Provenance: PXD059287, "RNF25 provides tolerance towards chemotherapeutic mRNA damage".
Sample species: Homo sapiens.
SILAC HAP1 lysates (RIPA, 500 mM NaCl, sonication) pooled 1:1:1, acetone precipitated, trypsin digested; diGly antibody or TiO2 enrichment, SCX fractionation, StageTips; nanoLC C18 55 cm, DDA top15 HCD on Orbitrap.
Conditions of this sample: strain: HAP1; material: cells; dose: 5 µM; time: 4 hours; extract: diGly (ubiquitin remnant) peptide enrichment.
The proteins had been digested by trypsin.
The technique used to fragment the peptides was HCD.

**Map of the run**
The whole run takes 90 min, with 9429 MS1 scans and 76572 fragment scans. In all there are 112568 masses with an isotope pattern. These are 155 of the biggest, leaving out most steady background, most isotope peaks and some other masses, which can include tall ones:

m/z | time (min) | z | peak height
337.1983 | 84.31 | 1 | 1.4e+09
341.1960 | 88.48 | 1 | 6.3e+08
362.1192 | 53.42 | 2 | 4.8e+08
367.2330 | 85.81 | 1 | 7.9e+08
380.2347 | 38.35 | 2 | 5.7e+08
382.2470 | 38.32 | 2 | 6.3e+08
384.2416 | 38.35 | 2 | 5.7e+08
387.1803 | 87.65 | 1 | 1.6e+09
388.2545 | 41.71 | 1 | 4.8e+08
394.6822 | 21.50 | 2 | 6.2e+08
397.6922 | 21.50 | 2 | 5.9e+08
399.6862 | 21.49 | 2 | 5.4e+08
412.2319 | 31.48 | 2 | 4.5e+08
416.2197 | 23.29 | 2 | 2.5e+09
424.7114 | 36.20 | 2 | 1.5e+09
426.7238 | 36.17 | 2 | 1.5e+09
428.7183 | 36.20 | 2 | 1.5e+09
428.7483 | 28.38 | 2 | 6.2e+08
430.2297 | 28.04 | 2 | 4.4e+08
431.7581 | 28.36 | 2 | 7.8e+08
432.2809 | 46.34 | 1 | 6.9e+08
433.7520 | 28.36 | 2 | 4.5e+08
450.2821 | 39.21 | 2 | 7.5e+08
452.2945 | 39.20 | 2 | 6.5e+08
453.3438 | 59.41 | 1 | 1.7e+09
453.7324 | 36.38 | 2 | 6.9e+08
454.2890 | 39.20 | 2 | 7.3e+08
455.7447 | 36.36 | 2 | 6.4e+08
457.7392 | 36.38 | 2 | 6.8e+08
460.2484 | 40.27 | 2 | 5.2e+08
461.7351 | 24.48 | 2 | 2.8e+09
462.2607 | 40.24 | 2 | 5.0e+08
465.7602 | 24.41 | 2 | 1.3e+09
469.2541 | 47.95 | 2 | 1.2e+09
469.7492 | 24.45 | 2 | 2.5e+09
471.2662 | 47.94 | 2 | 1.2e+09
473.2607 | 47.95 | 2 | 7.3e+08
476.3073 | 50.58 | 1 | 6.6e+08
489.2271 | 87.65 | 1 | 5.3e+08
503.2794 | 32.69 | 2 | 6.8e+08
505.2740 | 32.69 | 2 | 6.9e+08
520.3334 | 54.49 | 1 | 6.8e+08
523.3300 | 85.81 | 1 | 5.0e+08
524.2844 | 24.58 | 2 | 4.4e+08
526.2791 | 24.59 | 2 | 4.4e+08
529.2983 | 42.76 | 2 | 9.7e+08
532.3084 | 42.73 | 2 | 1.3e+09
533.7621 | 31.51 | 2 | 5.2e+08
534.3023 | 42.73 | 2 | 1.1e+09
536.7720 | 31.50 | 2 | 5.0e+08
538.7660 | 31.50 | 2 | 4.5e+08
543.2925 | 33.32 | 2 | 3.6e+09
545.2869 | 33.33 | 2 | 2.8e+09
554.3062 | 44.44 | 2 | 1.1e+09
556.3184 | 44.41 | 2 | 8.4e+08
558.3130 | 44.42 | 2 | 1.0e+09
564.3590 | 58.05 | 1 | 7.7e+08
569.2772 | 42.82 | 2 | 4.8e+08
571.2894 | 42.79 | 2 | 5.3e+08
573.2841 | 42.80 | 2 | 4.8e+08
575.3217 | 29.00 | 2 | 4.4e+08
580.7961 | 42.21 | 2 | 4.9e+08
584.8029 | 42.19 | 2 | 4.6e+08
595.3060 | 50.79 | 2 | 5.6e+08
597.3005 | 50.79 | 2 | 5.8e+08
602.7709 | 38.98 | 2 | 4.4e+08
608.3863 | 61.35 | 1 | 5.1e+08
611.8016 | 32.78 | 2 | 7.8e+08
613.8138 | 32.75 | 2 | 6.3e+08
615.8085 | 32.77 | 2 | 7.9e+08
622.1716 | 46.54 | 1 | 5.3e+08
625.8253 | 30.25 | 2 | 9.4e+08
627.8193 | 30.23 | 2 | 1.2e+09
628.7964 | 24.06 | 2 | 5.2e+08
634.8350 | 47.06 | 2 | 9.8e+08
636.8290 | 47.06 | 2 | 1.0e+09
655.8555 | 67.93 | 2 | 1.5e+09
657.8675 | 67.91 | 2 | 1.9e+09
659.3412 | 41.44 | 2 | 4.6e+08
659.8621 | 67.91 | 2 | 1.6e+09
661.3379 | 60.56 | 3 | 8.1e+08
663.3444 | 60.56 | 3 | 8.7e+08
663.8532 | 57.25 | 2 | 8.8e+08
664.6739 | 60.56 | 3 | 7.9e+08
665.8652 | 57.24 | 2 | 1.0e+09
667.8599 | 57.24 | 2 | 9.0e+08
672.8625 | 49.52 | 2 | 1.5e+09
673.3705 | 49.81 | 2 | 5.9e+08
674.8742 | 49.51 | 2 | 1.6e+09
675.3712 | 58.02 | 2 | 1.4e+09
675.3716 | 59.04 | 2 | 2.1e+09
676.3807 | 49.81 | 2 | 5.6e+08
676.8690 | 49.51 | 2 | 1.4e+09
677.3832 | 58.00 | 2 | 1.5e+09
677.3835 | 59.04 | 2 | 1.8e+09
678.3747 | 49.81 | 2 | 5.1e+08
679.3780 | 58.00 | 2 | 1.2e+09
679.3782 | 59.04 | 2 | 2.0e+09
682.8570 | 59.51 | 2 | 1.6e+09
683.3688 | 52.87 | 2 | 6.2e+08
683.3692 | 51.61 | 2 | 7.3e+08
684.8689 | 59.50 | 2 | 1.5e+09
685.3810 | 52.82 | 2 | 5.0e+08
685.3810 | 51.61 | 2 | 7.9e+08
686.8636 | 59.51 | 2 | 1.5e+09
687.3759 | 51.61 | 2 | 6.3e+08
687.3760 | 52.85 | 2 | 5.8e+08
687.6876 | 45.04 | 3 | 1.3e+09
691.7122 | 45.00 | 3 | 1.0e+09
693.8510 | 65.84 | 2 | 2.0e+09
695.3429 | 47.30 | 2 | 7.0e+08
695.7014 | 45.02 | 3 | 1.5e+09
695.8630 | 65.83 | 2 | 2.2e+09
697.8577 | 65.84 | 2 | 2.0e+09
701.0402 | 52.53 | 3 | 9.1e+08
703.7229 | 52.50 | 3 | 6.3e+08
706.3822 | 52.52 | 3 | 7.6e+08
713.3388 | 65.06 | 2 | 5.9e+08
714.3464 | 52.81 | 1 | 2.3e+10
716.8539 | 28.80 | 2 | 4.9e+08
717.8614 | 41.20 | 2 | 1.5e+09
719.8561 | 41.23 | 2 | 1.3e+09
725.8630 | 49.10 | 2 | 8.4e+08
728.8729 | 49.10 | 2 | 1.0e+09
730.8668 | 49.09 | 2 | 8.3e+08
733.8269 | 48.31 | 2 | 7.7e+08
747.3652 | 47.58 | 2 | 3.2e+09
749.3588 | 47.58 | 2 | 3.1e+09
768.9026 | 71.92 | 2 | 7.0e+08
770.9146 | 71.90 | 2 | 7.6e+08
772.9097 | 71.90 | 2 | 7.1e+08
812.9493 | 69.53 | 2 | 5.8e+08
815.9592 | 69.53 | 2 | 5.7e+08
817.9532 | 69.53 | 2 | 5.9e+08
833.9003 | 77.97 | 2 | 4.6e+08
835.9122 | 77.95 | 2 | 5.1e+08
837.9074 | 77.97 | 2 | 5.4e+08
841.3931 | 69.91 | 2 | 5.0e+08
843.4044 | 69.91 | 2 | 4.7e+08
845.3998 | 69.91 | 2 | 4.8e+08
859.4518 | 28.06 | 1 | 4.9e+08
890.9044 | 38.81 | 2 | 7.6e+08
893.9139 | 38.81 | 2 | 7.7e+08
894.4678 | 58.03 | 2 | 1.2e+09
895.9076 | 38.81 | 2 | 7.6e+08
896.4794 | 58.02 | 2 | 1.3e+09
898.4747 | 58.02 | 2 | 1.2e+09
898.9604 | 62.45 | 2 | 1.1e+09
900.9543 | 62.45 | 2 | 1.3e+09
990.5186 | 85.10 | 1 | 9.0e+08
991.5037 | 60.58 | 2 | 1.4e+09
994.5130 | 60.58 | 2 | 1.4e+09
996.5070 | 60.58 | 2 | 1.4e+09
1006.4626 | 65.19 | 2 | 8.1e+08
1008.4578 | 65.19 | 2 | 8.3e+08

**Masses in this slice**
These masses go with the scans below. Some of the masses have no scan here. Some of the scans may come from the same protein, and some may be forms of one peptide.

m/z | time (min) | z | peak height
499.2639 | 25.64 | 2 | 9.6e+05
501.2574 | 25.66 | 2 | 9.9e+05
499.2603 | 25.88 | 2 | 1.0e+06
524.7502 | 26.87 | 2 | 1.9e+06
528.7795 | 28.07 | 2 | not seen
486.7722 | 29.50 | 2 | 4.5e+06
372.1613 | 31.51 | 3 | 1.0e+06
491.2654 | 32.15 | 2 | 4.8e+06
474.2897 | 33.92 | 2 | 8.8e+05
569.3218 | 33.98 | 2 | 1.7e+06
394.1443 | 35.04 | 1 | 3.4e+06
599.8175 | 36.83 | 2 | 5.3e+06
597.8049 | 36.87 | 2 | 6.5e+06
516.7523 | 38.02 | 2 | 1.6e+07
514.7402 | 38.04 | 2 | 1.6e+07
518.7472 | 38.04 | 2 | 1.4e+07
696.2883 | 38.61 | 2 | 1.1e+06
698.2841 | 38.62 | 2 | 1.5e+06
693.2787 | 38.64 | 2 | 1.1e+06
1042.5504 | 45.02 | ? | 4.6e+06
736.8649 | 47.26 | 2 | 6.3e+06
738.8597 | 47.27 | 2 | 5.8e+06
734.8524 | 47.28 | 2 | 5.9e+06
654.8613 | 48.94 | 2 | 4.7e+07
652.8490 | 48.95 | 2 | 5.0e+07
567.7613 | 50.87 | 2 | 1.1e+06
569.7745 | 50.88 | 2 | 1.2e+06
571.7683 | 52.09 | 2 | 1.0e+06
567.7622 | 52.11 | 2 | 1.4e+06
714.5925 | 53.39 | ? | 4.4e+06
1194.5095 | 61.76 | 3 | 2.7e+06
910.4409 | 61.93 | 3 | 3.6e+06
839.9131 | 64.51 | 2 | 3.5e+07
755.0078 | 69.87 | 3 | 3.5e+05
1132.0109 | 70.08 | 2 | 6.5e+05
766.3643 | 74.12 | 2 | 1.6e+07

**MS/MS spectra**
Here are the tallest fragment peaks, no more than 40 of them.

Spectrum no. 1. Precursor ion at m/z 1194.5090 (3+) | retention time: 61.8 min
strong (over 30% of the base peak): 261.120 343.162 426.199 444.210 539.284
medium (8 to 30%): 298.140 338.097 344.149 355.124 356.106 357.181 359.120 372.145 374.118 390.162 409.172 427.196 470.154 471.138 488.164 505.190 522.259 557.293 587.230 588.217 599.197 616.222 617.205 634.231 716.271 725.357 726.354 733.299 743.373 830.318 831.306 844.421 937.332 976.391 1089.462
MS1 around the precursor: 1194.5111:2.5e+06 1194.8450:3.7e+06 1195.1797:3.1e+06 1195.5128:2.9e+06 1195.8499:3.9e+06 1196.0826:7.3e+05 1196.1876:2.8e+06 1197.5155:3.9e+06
Peak assignments:
y2: 261.120
b3: 343.162
internal-DVE: 344.149
internal-EDE-18: 356.106
internal-DEN: 359.120
internal-EDE: 374.118
y3: 390.162
b4-18: 426.199
b4: 444.210
y4-17: 488.164
y4: 505.190
b5-18: 539.284
b5: 557.293
y5-18: 616.222
y5-17: 617.205
y5: 634.231
y6-17: 716.271
b6-18: 725.357
b6-17: 726.354
y6: 733.299
b6: 743.373
y7-18: 830.318
y7-17: 831.306
b7: 844.421
y8: 976.391
y9: 1089.462
Proposed sequence: DNLTLWTSDM[Oxidation]QGDGEEQNK[GG]EALQDVEDENQ
Posterior probability: 0.90
Source protein: 14-3-3 protein epsilon (YWHAE, P62258)

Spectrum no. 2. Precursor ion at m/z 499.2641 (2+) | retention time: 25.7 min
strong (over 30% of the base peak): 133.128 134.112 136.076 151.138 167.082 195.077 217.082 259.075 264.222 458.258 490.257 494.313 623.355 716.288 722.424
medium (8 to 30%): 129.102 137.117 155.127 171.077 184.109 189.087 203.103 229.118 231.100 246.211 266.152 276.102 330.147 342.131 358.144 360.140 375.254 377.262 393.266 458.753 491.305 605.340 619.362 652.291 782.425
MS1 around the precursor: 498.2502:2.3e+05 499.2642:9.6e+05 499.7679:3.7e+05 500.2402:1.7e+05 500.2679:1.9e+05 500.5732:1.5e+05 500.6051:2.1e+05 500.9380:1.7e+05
Peak assignments:
y1-18: 133.128
y1-17: 134.112
y1: 151.138
internal-ET-28: 203.103
internal-VE: 229.118
internal-ET: 231.100
y2-18: 246.211
b2-17: 259.075
y2: 264.222
b2: 276.102
internal-ETE-18: 342.131
b3-17: 358.144
internal-ETE: 360.140
y3-18: 375.254
y3: 393.266
p-18^2: 490.257
y4: 494.313
y5-18: 605.340
y5: 623.355
b6-18: 716.288
y6: 722.424
Proposed sequence: QM[Oxidation]VETELK[Label:2H(4)]
Posterior probability: 0.99
Source protein: 14-3-3 protein epsilon (YWHAE, P62258)

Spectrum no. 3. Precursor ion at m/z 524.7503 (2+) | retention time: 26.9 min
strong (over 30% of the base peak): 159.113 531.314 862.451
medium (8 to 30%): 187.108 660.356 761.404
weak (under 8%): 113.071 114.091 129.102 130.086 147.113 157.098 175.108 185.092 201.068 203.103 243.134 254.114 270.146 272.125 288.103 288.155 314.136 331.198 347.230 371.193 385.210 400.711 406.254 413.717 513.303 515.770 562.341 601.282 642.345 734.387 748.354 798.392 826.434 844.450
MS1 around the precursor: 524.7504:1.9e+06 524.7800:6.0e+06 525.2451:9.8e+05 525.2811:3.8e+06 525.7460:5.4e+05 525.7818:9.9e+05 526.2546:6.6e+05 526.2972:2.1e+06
Peak assignments: -
Proposed sequence: unidentified

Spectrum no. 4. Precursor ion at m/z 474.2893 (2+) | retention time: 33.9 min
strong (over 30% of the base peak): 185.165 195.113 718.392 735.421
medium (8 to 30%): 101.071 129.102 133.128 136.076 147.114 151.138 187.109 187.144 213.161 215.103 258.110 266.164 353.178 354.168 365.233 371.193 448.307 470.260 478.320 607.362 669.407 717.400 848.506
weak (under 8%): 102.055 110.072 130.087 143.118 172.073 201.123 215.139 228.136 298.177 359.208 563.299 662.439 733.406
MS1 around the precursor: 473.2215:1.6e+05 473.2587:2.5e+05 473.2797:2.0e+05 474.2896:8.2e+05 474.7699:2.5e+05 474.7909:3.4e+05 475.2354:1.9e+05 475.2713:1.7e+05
Peak assignments:
Q immonium: 101.071
E immonium: 102.055
y1-18: 133.128
y1: 151.138
a2: 185.165
internal-VD-28: 187.109
b2: 213.161
internal-VD: 215.103
internal-QE: 258.110
y2: 266.164
y6-18^2: 359.208
y3: 365.233
internal-IQE: 371.193
b4: 470.260
y4: 478.320
y5: 607.362
y6-17: 718.392
y6: 735.421
y7: 848.506
Proposed sequence: VIQEIVDK[Label:2H(4)]
Posterior probability: 0.99
Source protein: RNA-binding protein FXR1 (FXR1, P51114) (or a close relative)

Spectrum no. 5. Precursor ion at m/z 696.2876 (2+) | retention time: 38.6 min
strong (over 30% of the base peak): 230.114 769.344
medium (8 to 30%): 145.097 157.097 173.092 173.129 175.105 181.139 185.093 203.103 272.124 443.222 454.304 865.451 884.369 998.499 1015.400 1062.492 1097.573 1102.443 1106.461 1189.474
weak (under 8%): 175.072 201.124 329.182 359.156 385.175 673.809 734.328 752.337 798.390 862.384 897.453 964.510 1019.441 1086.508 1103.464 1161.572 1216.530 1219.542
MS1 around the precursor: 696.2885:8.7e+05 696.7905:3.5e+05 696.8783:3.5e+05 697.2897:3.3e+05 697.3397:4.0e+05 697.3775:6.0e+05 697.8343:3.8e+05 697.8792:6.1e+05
Peak assignments:
internal-SS: 175.072
a2: 175.105
y1: 181.139
b2-18: 185.093
b2: 203.103
b3-18: 272.124
b4-18: 359.156
y6^2: 385.175
y3: 443.222
y6: 769.344
y7: 884.369
y9: 1102.443
y10: 1189.474
Proposed sequence: TTSSMDPNDMMR[Label:13C(6)]
Posterior probability: 0.99
Source protein: Serine/threonine-protein kinase MARK1 (MARK1, Q9P0L2)

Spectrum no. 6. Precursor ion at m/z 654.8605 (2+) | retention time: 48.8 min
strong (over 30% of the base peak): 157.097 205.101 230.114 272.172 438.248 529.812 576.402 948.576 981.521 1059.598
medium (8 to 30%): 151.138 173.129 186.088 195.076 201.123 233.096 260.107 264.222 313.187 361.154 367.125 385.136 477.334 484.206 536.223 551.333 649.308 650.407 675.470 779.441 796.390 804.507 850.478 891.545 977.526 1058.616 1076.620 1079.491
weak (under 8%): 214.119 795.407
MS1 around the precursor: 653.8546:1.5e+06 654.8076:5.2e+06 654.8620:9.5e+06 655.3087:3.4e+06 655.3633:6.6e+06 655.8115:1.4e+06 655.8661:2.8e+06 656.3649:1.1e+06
Peak assignments:
y1: 151.138
internal-QG: 186.088
a2: 205.101
internal-VN: 214.119
b2: 233.096
internal-MQ: 260.107
y2: 264.222
internal-VVN: 313.187
b3: 361.154
y4: 477.334
y10-18^2: 529.812
y5: 576.402
y6: 675.470
y7: 804.507
y8: 891.545
y10-18: 1058.616
y10-17: 1059.598
y10: 1076.620
Proposed sequence: TMQGSEVVNVLK[Label:2H(4)]
Posterior probability: 0.99
Source protein: Programmed cell death 6-interacting protein (PDCD6IP, Q8WUM4)

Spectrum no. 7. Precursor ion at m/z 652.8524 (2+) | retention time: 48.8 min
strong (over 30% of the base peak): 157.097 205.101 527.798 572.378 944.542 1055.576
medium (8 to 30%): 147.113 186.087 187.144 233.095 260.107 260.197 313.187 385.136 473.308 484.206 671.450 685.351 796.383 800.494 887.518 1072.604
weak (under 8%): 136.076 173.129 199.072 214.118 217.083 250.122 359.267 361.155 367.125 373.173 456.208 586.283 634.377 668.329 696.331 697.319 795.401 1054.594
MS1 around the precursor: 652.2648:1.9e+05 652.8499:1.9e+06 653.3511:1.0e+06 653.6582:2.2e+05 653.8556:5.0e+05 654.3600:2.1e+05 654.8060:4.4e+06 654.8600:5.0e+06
Compared with scan 6, this peptide measures about 4.02 Da lighter. The peaks in common include scan 6's b2 and b3. Shifted by that mass: that scan's y4 to 473.308, y5 to 572.378, y6 to 671.450, y7 to 800.494, y8 to 887.518.
Peak assignments:
y1: 147.113
internal-QG: 186.087
internal-SE-18: 199.072
a2: 205.101
internal-VN: 214.118
internal-SE: 217.083
b2: 233.095
internal-MQ: 260.107
y2: 260.197
internal-VVN: 313.187
y3: 359.267
b3: 361.155
internal-GSEV: 373.173
y4: 473.308
y10-18^2: 527.798
y5: 572.378
y6: 671.450
y7: 800.494
y8: 887.518
y9: 944.542
y10-18: 1054.594
y10-17: 1055.576
y10: 1072.604
Proposed sequence: TMQGSEVVNVLK
Posterior probability: 0.99
Source protein: Programmed cell death 6-interacting protein (PDCD6IP, Q8WUM4)

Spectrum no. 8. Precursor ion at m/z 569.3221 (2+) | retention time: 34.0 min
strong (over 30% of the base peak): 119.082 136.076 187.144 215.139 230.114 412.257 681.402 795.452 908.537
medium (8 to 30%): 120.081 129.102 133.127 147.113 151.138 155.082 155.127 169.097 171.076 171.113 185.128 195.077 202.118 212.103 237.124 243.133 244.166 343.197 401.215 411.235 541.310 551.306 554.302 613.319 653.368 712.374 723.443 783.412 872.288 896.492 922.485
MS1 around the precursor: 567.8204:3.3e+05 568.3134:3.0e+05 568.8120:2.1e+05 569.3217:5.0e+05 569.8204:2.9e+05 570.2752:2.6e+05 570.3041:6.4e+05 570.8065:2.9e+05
Peak assignments:
y1: 155.127
a2: 202.118
b2-18: 212.103
b2: 230.114
b3: 343.197
b5: 554.302
y6: 681.402
y7: 795.452
y8: 908.537
Proposed sequence: TQLNPTSLQK[Label:13C(6)15N(2)]
Posterior probability: 0.99
Source protein: Serine/threonine-protein kinase MARK1 (MARK1, Q9P0L2) (or a close relative)

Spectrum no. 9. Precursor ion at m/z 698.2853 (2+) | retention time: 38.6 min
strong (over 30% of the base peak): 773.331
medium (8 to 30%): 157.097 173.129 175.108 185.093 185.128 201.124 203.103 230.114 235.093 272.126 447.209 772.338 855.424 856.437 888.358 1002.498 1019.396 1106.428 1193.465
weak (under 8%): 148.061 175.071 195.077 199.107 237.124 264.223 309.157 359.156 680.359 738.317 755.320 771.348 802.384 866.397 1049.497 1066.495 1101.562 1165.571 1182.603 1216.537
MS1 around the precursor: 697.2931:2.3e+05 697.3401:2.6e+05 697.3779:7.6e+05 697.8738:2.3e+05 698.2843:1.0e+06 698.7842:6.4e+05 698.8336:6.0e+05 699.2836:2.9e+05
Against scan 5, the neutral mass is about 4.00 Da heavier. Shared peaks include that scan's b2. Shifted by that mass: that scan's y3 to 447.209, y6 to 773.331, y7 to 888.358, y9 to 1106.428, y10 to 1193.465.
Peak assignments:
internal-SS: 175.071
a2: 175.108
b2-18: 185.093
y1: 185.128
b2: 203.103
b3-18: 272.126
b4-18: 359.156
y3: 447.209
y6-18: 755.320
y6: 773.331
y7: 888.358
y8: 1019.396
y9: 1106.428
y10: 1193.465
Proposed sequence: TTSSMDPNDMMR[Label:13C(6)15N(4)]
Posterior probability: 0.99
Source protein: Serine/threonine-protein kinase MARK1 (MARK1, Q9P0L2)

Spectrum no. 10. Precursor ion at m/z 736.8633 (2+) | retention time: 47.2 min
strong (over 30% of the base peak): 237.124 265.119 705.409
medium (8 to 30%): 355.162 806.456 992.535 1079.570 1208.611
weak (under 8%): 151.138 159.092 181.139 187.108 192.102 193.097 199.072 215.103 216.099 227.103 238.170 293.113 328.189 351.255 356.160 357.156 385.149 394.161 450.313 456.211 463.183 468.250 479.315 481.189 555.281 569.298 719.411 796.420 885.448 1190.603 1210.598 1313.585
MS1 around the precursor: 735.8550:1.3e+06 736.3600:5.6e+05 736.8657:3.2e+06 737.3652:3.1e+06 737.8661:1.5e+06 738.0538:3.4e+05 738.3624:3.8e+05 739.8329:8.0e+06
Peak assignments:
y1: 151.138
W immonium: 159.092
internal-PE: 227.103
a2: 237.124
y2: 238.170
b2: 265.119
internal-YE: 293.113
y3: 351.255
internal-PEQ: 355.162
b3: 394.161
internal-TPEQ: 456.211
b4-18: 463.183
y4: 479.315
b4: 481.189
internal-PEQIS: 555.281
y6: 705.409
y7: 806.456
y8: 992.535
y9: 1079.570
y10-18: 1190.603
y10: 1208.611
Proposed sequence: TYESWTPEQISK[Label:2H(4)]
Posterior probability: 0.99
Source protein: Cytoplasmic dynein 2 heavy chain 1 (DYNC2H1, Q8NCM8)

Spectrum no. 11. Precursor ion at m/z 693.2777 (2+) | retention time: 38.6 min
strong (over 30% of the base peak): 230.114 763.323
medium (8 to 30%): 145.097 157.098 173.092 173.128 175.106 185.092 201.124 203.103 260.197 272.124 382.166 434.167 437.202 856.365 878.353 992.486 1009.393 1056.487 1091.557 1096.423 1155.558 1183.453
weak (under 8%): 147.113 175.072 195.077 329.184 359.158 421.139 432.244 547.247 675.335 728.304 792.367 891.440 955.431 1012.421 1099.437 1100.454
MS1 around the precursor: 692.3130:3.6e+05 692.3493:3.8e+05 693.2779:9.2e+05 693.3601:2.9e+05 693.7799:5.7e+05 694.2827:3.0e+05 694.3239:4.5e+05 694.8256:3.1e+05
Relative to scan 5, the neutral mass is about 6.02 Da lighter. Recurring here: scan 5's b2. Moved by the same mass, divided by the ion's charge: scan 5's y3 to 437.202, y6 to 763.323, y6^2 to 382.166, y7 to 878.353, y9 to 1096.423.
Peak assignments:
internal-SS: 175.072
a2: 175.106
b2-18: 185.092
b2: 203.103
b3-18: 272.124
b4-18: 359.158
y6^2: 382.166
internal-SSMD: 421.139
y3: 437.202
y6: 763.323
y7: 878.353
y8: 1009.393
y9: 1096.423
y10: 1183.453
Proposed sequence: TTSSMDPNDMMR
Posterior probability: 0.99
Source protein: Serine/threonine-protein kinase MARK1 (MARK1, Q9P0L2)

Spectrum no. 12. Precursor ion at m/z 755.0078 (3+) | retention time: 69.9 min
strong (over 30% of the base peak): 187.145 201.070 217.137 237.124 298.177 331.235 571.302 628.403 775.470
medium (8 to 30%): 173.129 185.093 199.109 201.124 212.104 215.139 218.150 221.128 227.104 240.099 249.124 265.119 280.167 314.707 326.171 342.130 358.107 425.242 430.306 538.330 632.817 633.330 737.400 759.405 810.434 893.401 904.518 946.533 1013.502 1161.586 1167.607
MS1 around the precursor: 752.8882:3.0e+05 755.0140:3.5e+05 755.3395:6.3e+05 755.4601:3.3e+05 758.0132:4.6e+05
Peak assignments:
y2-17: 201.124
y2: 218.150
a2: 237.124
b2: 265.119
internal-PSI-18: 280.167
internal-PSI: 298.177
y6^2: 314.707
y3: 331.235
y6: 628.403
y7: 775.470
y8: 904.518
Proposed sequence: TYYNNSMC[+125.0477]EQEFPSILAK
Posterior probability: 0.90
Source protein: Cytoplasmic dynein 2 heavy chain 1 (DYNC2H1, Q8NCM8)

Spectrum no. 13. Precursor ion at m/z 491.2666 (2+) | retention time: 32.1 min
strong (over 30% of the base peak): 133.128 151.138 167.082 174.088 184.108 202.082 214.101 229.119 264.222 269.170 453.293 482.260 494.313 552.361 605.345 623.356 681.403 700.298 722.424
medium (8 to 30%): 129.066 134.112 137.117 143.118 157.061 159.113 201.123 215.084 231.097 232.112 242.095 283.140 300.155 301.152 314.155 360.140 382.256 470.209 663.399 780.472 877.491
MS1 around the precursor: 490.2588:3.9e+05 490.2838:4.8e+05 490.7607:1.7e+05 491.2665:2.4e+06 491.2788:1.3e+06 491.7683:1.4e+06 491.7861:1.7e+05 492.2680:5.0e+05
Compared with scan 2, this peptide measures about 16.00 Da lighter. Recurring here: that scan's y1, y2, y4, y5 and y6.
Peak assignments:
y1-18: 133.128
y1-17: 134.112
y1: 151.138
internal-VE-28: 201.123
internal-VE: 229.119
internal-ET: 231.097
a2: 232.112
b2-18: 242.095
y2: 264.222
internal-ETE: 360.140
b4-18: 470.209
p-18^2: 482.260
y4: 494.313
y5-18: 605.345
y5: 623.356
b6-18: 700.298
y6: 722.424
Proposed sequence: QMVETELK[Label:2H(4)]
Posterior probability: 0.99
Source protein: 14-3-3 protein epsilon (YWHAE, P62258)

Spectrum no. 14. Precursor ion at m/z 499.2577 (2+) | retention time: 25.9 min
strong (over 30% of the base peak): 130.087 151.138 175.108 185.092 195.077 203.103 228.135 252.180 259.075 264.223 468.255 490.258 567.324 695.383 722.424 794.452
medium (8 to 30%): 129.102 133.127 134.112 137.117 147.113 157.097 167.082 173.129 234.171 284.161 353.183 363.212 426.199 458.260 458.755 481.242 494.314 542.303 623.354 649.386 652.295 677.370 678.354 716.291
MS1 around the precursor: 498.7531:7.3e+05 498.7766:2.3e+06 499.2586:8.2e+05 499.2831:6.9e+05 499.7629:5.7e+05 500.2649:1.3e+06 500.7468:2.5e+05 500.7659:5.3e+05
The same precursor as scan 2 and at about the same time. Shared peaks include that scan's y1, y2, y4, y5 and y6.
Peak assignments:
y1-18: 133.127
y1-17: 134.112
y1: 151.138
b2-17: 259.075
y2: 264.223
p-18^2: 490.258
y4: 494.314
y5: 623.354
b6-18: 716.291
y6: 722.424
Proposed sequence: QM[Oxidation]VETELK[Label:2H(4)]
Posterior probability: 0.90
Source protein: 14-3-3 protein epsilon (YWHAE, P62258)

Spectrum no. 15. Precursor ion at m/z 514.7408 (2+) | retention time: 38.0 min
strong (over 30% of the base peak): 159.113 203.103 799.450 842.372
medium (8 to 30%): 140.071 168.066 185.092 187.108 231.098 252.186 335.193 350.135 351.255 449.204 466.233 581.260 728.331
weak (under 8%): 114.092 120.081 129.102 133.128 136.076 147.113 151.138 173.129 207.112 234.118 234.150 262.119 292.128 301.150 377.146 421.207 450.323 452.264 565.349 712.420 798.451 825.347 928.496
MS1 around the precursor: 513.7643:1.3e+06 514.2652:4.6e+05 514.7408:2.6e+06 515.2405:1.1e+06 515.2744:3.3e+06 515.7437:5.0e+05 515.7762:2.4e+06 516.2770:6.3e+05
Peak assignments:
F immonium: 120.081
y1-18: 129.102
y1: 147.113
a2: 159.113
b2: 187.108
internal-NF: 262.119
b3: 301.150
y3: 335.193
internal-NFD: 377.146
y4-17: 449.204
y4: 466.233
y5: 581.260
y6: 728.331
y7-17: 825.347
y7: 842.372
Proposed sequence: SVNFDMTSK
Posterior probability: 0.99
Source protein: Programmed cell death 6-interacting protein (PDCD6IP, Q8WUM4)

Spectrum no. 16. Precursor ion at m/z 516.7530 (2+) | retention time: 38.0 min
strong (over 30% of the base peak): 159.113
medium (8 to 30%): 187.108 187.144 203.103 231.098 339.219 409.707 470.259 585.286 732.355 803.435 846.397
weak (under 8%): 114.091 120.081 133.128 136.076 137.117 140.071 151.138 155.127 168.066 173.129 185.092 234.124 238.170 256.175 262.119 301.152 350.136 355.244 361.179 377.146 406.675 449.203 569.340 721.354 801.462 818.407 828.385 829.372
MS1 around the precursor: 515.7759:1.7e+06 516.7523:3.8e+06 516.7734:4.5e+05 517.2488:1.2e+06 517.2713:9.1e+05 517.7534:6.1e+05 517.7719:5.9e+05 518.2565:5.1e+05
Relative to scan 15, the neutral mass is about 4.02 Da heavier. Recurring here: scan 15's b2 and b3. Shifted by that mass: that scan's y1 to 151.138, y3 to 339.219, y4 to 470.259, y5 to 585.286, y6 to 732.355.
Peak assignments:
F immonium: 120.081
y1-18: 133.128
y1: 151.138
a2: 159.113
b2: 187.108
internal-NF-28: 234.124
y2: 238.170
internal-NF: 262.119
b3: 301.152
y3: 339.219
internal-NFD: 377.146
y4: 470.259
y5: 585.286
y6: 732.355
y7-18: 828.385
y7-17: 829.372
y7: 846.397
Proposed sequence: SVNFDMTSK[Label:2H(4)]
Posterior probability: 0.99
Source protein: Programmed cell death 6-interacting protein (PDCD6IP, Q8WUM4)

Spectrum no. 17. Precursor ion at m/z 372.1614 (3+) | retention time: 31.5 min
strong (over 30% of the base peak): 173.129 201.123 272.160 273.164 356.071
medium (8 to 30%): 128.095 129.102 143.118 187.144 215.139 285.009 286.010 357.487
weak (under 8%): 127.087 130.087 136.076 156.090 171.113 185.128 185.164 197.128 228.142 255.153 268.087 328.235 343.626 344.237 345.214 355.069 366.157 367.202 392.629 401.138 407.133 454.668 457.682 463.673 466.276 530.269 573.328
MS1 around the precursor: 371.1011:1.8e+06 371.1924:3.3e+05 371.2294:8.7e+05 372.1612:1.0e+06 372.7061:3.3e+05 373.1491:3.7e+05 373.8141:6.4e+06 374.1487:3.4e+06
Peak assignments: -
Proposed sequence: no confident match

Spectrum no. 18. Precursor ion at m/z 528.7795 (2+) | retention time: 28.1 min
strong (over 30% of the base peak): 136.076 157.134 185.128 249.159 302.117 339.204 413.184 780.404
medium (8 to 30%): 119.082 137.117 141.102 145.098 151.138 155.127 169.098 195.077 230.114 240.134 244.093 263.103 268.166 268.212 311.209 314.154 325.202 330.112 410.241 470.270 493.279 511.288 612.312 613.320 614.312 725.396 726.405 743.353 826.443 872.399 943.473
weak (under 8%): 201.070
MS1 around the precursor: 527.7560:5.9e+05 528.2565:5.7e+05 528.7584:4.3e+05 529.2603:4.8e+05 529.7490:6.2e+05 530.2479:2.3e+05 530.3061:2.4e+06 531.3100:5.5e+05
Peak assignments:
Y immonium: 136.076
y1: 151.138
a2: 249.159
y8: 780.404
y9: 943.473
Proposed sequence: IYGESADAVK[Label:2H(4)]
Posterior probability: 0.60
Source protein: RNA-binding protein FXR1 (FXR1, P51114), if the peptide is right

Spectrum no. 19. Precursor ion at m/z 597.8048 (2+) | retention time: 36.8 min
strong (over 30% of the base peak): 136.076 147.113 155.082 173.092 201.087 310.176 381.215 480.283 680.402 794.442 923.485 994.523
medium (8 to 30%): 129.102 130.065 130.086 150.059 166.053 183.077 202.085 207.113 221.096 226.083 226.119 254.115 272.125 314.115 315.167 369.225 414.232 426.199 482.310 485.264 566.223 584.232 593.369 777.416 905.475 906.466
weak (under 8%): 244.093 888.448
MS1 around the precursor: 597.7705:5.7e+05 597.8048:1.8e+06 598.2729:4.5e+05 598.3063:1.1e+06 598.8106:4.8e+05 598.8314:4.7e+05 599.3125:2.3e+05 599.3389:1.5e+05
Peak assignments:
y1-18: 129.102
y1-17: 130.086
Y immonium: 136.076
y1: 147.113
a2: 173.092
b2-18: 183.077
b2: 201.087
internal-NS: 202.085
internal-EN-18: 226.083
internal-EN: 244.093
b3-18: 254.115
b3: 272.125
y2: 310.176
internal-NSL: 315.167
y3: 381.215
y4: 480.283
b6-18: 584.232
y5: 593.369
y6: 680.402
y7-17: 777.416
y7: 794.442
y8-18: 905.475
y8-17: 906.466
y8: 923.485
y9: 994.523
Proposed sequence: EAAENSLVAYK
Posterior probability: 0.99
Source protein: 14-3-3 protein epsilon (YWHAE, P62258)

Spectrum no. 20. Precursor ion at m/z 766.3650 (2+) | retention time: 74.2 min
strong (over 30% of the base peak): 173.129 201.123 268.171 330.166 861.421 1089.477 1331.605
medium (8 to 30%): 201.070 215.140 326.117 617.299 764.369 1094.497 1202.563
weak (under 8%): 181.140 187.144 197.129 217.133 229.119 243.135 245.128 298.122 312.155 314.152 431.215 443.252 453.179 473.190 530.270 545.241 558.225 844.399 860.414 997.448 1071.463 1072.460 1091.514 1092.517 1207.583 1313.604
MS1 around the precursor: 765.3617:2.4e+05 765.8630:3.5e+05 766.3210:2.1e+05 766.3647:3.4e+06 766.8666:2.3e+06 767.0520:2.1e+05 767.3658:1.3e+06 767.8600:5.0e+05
Peak assignments: -
Proposed sequence: no peptide assigned

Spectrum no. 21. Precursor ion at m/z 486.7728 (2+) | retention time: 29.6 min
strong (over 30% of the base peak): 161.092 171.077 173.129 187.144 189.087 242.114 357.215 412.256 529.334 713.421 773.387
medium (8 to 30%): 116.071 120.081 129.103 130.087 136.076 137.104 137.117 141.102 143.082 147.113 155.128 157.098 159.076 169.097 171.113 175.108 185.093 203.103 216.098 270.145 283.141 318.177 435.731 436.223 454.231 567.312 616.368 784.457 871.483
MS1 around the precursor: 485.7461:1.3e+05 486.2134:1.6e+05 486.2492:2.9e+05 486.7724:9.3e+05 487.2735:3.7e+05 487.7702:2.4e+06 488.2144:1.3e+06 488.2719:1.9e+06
Peak assignments:
y1-18: 129.103
y1-17: 130.087
internal-AP-28: 141.102
y1: 147.113
internal-PS-28: 157.098
internal-SA: 159.076
a2: 161.092
internal-AP: 169.097
b2-18: 171.077
internal-PS: 185.093
b2: 189.087
b3-18: 242.114
internal-PTA: 270.145
y7^2: 357.215
internal-PSPTA: 454.231
y5: 529.334
internal-PSPTAL: 567.312
y6: 616.368
y7: 713.421
y8: 784.457
y9: 871.483
Proposed sequence: TSAPSPTALK
Posterior probability: 0.99
Source protein: Enhancer of polycomb homolog 2 (EPC2, Q52LR7)

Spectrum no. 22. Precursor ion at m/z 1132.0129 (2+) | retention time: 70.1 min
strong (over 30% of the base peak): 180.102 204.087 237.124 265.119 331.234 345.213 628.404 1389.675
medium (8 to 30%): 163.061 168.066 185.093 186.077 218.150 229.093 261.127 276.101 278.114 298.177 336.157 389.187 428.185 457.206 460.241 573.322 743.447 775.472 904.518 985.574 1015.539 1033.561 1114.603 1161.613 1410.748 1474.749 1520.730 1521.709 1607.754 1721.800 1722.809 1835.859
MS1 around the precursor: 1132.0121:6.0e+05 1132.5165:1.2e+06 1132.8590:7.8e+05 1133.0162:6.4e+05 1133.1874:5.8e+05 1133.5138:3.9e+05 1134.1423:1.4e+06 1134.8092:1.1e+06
The same neutral mass as scan 12, in a different charge state and at about the same time. Recurring here: scan 12's b2, y2, y3, y6, y7 and y8.
Peak assignments:
internal-PS: 185.093
y2: 218.150
internal-NN: 229.093
a2: 237.124
b2: 265.119
internal-YN: 278.114
internal-PSI: 298.177
y3: 331.234
b3: 428.185
y6: 628.404
y7: 775.472
y8: 904.518
y9-17: 1015.539
y10: 1161.613
y11: 1389.675
y12: 1520.730
y13: 1607.754
y14: 1721.800
y14 isotope: 1722.809
y15: 1835.859
Proposed sequence: TYYNNSMC[+125.0477]EQEFPSILAK
Posterior probability: 0.90
Source protein: Cytoplasmic dynein 2 heavy chain 1 (DYNC2H1, Q8NCM8)

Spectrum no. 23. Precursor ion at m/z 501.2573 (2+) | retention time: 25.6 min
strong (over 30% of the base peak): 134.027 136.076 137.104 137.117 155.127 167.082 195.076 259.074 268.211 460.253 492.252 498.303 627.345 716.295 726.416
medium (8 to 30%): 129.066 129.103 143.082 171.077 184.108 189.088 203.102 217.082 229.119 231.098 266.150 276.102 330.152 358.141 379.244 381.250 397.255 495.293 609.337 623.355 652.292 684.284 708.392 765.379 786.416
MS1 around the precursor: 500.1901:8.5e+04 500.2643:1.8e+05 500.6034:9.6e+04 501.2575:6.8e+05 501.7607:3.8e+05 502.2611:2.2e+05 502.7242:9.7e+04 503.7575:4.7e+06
Compared with scan 2, the neutral mass is about 3.99 Da heavier. The peaks in common include scan 2's b2. Moved by the same mass: scan 2's y1 to 155.127, y2 to 268.211, y3 to 397.255, y4 to 498.303, y5 to 627.345.
Peak assignments:
y1-18: 137.117
y1: 155.127
internal-ET-28: 203.102
internal-VE: 229.119
internal-ET: 231.098
b2-17: 259.074
y2: 268.211
b2: 276.102
b3-17: 358.141
y3-18: 379.244
y3: 397.255
p-18^2: 492.252
y4: 498.303
y5-18: 609.337
y5: 627.345
b6-18: 716.295
y6: 726.416
Proposed sequence: QM[Oxidation]VETELK[Label:13C(6)15N(2)]
Posterior probability: 0.99
Source protein: 14-3-3 protein epsilon (YWHAE, P62258)

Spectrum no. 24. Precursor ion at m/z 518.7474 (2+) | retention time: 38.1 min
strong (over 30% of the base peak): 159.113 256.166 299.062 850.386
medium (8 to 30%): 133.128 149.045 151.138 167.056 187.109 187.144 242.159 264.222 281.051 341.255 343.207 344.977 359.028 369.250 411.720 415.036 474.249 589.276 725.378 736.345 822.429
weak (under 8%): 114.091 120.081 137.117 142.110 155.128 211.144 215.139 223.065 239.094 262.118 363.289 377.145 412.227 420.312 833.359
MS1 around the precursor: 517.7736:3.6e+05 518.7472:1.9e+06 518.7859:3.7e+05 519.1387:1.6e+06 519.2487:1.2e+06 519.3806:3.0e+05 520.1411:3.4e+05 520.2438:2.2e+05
Compared with scan 15, this peptide measures about 8.01 Da heavier. The peaks in common include scan 15's b2. Moved by the same mass: that scan's y1 to 155.128, y3 to 343.207, y4 to 474.249, y5 to 589.276, y6 to 736.345.
Peak assignments:
F immonium: 120.081
y1-18: 137.117
y1: 155.128
a2: 159.113
b2: 187.109
y2: 242.159
y3: 343.207
internal-NFD: 377.145
y4: 474.249
y5: 589.276
y6: 736.345
y7-17: 833.359
y7: 850.386
Proposed sequence: SVNFDMTSK[Label:13C(6)15N(2)]
Posterior probability: 0.99
Source protein: Programmed cell death 6-interacting protein (PDCD6IP, Q8WUM4)

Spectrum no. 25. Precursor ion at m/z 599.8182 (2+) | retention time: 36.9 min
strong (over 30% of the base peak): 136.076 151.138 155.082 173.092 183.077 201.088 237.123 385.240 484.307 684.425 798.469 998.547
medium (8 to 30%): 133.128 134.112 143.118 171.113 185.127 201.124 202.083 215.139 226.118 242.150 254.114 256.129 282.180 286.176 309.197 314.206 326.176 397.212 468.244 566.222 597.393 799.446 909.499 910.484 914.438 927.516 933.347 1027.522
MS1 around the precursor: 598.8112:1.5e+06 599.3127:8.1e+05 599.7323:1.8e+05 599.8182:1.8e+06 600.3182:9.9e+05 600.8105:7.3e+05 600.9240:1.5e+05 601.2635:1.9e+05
Compared with scan 19, this peptide measures about 4.03 Da heavier. Shared peaks include that scan's b2. Shifted by that mass: scan 19's y1 to 151.138, y2 to 314.206, y3 to 385.240, y4 to 484.307, y5 to 597.393.
Peak assignments:
y1-18: 133.128
y1-17: 134.112
Y immonium: 136.076
internal-VA-28: 143.118
y1: 151.138
internal-VA: 171.113
a2: 173.092
b2-18: 183.077
b2: 201.088
internal-SL: 201.124
internal-NS: 202.083
b3-18: 254.114
y2: 314.206
y3: 385.240
y4: 484.307
y5: 597.393
y6: 684.425
y7: 798.469
y8-18: 909.499
y8-17: 910.484
y8: 927.516
y9: 998.547
Proposed sequence: EAAENSLVAYK[Label:2H(4)]
Posterior probability: 0.99
Source protein: 14-3-3 protein epsilon (YWHAE, P62258)

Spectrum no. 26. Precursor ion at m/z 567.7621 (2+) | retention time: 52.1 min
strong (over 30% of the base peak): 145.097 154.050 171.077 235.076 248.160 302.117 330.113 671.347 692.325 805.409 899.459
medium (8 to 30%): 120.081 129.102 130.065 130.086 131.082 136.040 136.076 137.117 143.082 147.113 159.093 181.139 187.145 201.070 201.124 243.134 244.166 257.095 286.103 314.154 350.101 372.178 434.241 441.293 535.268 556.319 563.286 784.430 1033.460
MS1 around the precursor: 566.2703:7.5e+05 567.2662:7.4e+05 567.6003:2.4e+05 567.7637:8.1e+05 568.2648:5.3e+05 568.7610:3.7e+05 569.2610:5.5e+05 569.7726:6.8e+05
Peak assignments:
y1-18: 129.102
y1-17: 130.086
y1: 147.113
W immonium: 159.093
y2: 248.160
a2: 302.117
b2: 330.113
internal-LEE: 372.178
y3: 434.241
y4: 563.286
y5: 692.325
y6: 805.409
y7: 1033.460
Proposed sequence: TC[+125.0477]LEEWTK
Posterior probability: 0.90
Source protein: Cytoplasmic dynein 2 heavy chain 1 (DYNC2H1, Q8NCM8)

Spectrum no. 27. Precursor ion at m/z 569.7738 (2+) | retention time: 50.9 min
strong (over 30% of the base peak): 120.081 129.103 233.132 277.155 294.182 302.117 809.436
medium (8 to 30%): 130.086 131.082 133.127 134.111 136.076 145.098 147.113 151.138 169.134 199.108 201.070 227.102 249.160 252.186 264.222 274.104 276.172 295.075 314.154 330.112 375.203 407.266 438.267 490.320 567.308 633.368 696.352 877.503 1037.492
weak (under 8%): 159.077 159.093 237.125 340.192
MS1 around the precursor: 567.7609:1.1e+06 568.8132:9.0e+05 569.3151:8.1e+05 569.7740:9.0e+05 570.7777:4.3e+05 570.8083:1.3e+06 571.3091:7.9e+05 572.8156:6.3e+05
Compared with scan 26, the neutral mass is about 4.02 Da heavier. The peaks in common include scan 26's b2. Shifted by that mass: scan 26's y1 to 151.138, y2 to 252.186, y3 to 438.267, y4 to 567.308, y5 to 696.352.
Peak assignments:
y1-18: 133.127
y1-17: 134.111
y1: 151.138
W immonium: 159.093
y2: 252.186
a2: 302.117
b2: 330.112
y3: 438.267
y4: 567.308
y5: 696.352
y6: 809.436
y7: 1037.492
Proposed sequence: TC[+125.0477]LEEWTK[+4.0251]
Posterior probability: 0.90
Source protein: Cytoplasmic dynein 2 heavy chain 1 (DYNC2H1, Q8NCM8)

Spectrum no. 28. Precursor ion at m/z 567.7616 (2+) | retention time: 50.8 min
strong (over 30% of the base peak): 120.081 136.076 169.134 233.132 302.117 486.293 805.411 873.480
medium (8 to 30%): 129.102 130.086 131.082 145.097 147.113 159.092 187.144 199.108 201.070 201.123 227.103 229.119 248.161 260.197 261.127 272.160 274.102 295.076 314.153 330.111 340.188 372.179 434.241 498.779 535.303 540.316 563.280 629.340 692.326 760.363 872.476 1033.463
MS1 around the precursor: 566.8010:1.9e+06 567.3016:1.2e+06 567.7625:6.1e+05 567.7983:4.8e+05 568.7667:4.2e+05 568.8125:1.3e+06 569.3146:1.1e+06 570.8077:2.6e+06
The same precursor as scan 26. Shared peaks include that scan's b2, y1, y2, y3, y4, y5, y6 and y7.
Peak assignments:
y1-18: 129.102
y1-17: 130.086
y1: 147.113
W immonium: 159.092
y2: 248.161
a2: 302.117
b2: 330.111
internal-LEE: 372.179
y3: 434.241
y4: 563.280
y5: 692.326
y6: 805.411
y7: 1033.463
Proposed sequence: TC[+125.0477]LEEWTK
Posterior probability: 0.90
Source protein: Cytoplasmic dynein 2 heavy chain 1 (DYNC2H1, Q8NCM8)

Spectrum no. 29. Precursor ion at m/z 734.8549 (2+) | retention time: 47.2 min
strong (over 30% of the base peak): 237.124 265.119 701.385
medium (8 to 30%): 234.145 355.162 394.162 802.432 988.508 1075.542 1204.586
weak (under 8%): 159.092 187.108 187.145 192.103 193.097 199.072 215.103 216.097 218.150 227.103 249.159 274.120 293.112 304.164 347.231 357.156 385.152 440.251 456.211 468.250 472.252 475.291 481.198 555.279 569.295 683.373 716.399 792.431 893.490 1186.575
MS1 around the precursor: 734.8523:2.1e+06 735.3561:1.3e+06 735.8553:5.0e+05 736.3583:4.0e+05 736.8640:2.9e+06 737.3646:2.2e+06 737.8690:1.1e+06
Against scan 10, this peptide measures about 4.02 Da lighter. Shared peaks include that scan's b2, b3 and b4. Shifted by that mass: scan 10's y3 to 347.231, y4 to 475.291, y6 to 701.385, y7 to 802.432, y8 to 988.508.
Peak assignments:
W immonium: 159.092
internal-PE: 227.103
y2: 234.145
a2: 237.124
b2: 265.119
internal-SW: 274.120
internal-YE: 293.112
y3: 347.231
internal-PEQ: 355.162
b3: 394.162
internal-TPEQ: 456.211
y4: 475.291
b4: 481.198
internal-PEQIS: 555.279
y6-18: 683.373
y6: 701.385
y7: 802.432
y8: 988.508
y9: 1075.542
y10-18: 1186.575
y10: 1204.586
Proposed sequence: TYESWTPEQISK
Posterior probability: 0.99
Source protein: Cytoplasmic dynein 2 heavy chain 1 (DYNC2H1, Q8NCM8)

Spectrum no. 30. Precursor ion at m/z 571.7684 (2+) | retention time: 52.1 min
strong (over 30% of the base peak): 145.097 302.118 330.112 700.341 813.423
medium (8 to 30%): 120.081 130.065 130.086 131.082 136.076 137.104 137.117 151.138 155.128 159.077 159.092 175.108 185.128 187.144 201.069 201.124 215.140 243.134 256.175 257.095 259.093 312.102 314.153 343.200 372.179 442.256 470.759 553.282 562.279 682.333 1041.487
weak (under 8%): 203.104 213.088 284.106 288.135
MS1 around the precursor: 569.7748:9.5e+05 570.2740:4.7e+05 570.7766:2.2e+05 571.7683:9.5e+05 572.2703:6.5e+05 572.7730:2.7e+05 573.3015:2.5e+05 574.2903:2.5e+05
Compared with scan 26, this peptide measures about 8.01 Da heavier. Shared peaks include scan 26's b2. Shifted by that mass: scan 26's y1 to 155.128, y2 to 256.175, y3 to 442.256, y5 to 700.341, y6 to 813.423.
Peak assignments:
y1-18: 137.117
y1: 155.128
W immonium: 159.092
internal-LE-28: 215.140
internal-LE: 243.134
y2: 256.175
internal-EE: 259.093
internal-WT: 288.135
a2: 302.118
b2-18: 312.102
b2: 330.112
internal-LEE: 372.179
y3: 442.256
y4-18: 553.282
y5-18: 682.333
y5: 700.341
y6: 813.423
y7: 1041.487
Proposed sequence: TC[+125.0477]LEEWTK[+8.0142]
Posterior probability: 0.90
Source protein: Cytoplasmic dynein 2 heavy chain 1 (DYNC2H1, Q8NCM8)

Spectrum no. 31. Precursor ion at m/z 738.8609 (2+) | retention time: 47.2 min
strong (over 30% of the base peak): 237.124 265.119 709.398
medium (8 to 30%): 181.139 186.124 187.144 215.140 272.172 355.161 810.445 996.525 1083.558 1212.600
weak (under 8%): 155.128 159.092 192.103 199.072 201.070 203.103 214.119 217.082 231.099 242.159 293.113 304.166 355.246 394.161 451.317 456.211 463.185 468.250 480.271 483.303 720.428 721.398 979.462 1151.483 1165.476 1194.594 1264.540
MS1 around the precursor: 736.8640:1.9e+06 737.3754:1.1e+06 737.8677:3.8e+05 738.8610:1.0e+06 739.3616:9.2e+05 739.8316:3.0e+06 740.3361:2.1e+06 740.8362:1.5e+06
Against scan 29, this peptide measures about 8.01 Da heavier. Shared peaks include that scan's b2 and b3. Moved by the same mass: that scan's y2 to 242.159, y3 to 355.246, y4 to 483.303, y6 to 709.398, y7 to 810.445.
Peak assignments:
y1: 155.128
W immonium: 159.092
internal-ES-18: 199.072
internal-ES: 217.082
a2: 237.124
y2: 242.159
b2: 265.119
internal-YE: 293.113
internal-PEQ: 355.161
y3: 355.246
b3: 394.161
internal-TPEQ: 456.211
b4-18: 463.185
y4: 483.303
y6: 709.398
y7: 810.445
y8: 996.525
y9: 1083.558
y10-18: 1194.594
y10: 1212.600
Proposed sequence: TYESWTPEQISK[Label:13C(6)15N(2)]
Posterior probability: 0.99
Source protein: Cytoplasmic dynein 2 heavy chain 1 (DYNC2H1, Q8NCM8)

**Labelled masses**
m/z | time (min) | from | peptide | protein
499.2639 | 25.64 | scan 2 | QM[Oxidation]VETELK[Label:2H(4)] | YWHAE
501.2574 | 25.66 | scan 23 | QM[Oxidation]VETELK[Label:13C(6)15N(2)] | YWHAE
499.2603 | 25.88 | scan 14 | QM[Oxidation]VETELK[Label:2H(4)] | YWHAE
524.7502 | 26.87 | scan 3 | no label | -
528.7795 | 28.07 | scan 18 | IYGESADAVK[Label:2H(4)] (uncertain) | FXR1, if the peptide is right
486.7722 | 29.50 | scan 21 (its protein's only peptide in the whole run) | TSAPSPTALK | EPC2 (rests on one peptide)
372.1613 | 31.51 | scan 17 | no label | -
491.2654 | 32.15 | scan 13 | QMVETELK[Label:2H(4)] | YWHAE
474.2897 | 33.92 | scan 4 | VIQEIVDK[Label:2H(4)] | FXR1 (or a close relative)
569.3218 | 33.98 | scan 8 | TQLNPTSLQK[Label:13C(6)15N(2)] | MARK1 (or a close relative)
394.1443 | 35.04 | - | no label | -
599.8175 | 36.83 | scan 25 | EAAENSLVAYK[Label:2H(4)] | YWHAE
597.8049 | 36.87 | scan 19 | EAAENSLVAYK | YWHAE
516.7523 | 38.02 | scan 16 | SVNFDMTSK[Label:2H(4)] | PDCD6IP
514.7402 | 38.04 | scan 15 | SVNFDMTSK | PDCD6IP
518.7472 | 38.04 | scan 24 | SVNFDMTSK[Label:13C(6)15N(2)] | PDCD6IP
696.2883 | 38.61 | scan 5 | TTSSMDPNDMMR[Label:13C(6)] | MARK1
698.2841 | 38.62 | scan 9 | TTSSMDPNDMMR[Label:13C(6)15N(4)] | MARK1
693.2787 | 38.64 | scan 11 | TTSSMDPNDMMR | MARK1
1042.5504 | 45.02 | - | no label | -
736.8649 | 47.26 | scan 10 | TYESWTPEQISK[Label:2H(4)] | DYNC2H1
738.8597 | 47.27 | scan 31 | TYESWTPEQISK[Label:13C(6)15N(2)] | DYNC2H1
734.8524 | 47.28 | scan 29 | TYESWTPEQISK | DYNC2H1
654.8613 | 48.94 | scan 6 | TMQGSEVVNVLK[Label:2H(4)] | PDCD6IP
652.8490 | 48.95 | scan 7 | TMQGSEVVNVLK | PDCD6IP
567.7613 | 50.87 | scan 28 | TC[+125.0477]LEEWTK | DYNC2H1
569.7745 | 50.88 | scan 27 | TC[+125.0477]LEEWTK[+4.0251] | DYNC2H1
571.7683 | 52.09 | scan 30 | TC[+125.0477]LEEWTK[+8.0142] | DYNC2H1
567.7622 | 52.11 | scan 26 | TC[+125.0477]LEEWTK | DYNC2H1
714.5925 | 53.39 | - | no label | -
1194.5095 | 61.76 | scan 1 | DNLTLWTSDM[Oxidation]QGDGEEQNK[GG]EALQDVEDENQ | YWHAE
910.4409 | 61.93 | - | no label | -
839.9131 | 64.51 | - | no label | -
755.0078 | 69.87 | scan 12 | TYYNNSMC[+125.0477]EQEFPSILAK | DYNC2H1
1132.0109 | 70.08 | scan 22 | TYYNNSMC[+125.0477]EQEFPSILAK | DYNC2H1
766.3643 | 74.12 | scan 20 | no label | -

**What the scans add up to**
- Scans 1, 2, 13, 14, 19, 23 and 25: 3 peptides of 14-3-3 protein epsilon (YWHAE, P62258). These scans cover residues 87-94, 143-153 and 226-255 of its 255 residues.
- Scans 5, 8, 9 and 11: 2 peptides of Serine/threonine-protein kinase MARK1 (MARK1, Q9P0L2). These scans cover residues 94-103 and 708-719 of its 795 residues. 1 of the peptides could also come from a close relative.
- Scans 6, 7, 15, 16 and 24: 2 peptides of Programmed cell death 6-interacting protein (PDCD6IP, Q8WUM4). These scans cover residues 542-553 and 575-583 of its 868 residues.
- Scans 10, 12, 22, 26, 27, 28, 29, 30 and 31: 3 peptides of Cytoplasmic dynein 2 heavy chain 1 (DYNC2H1, Q8NCM8). These scans cover residues 3224-3231, 3650-3667 and 3843-3854 of its 4307 residues.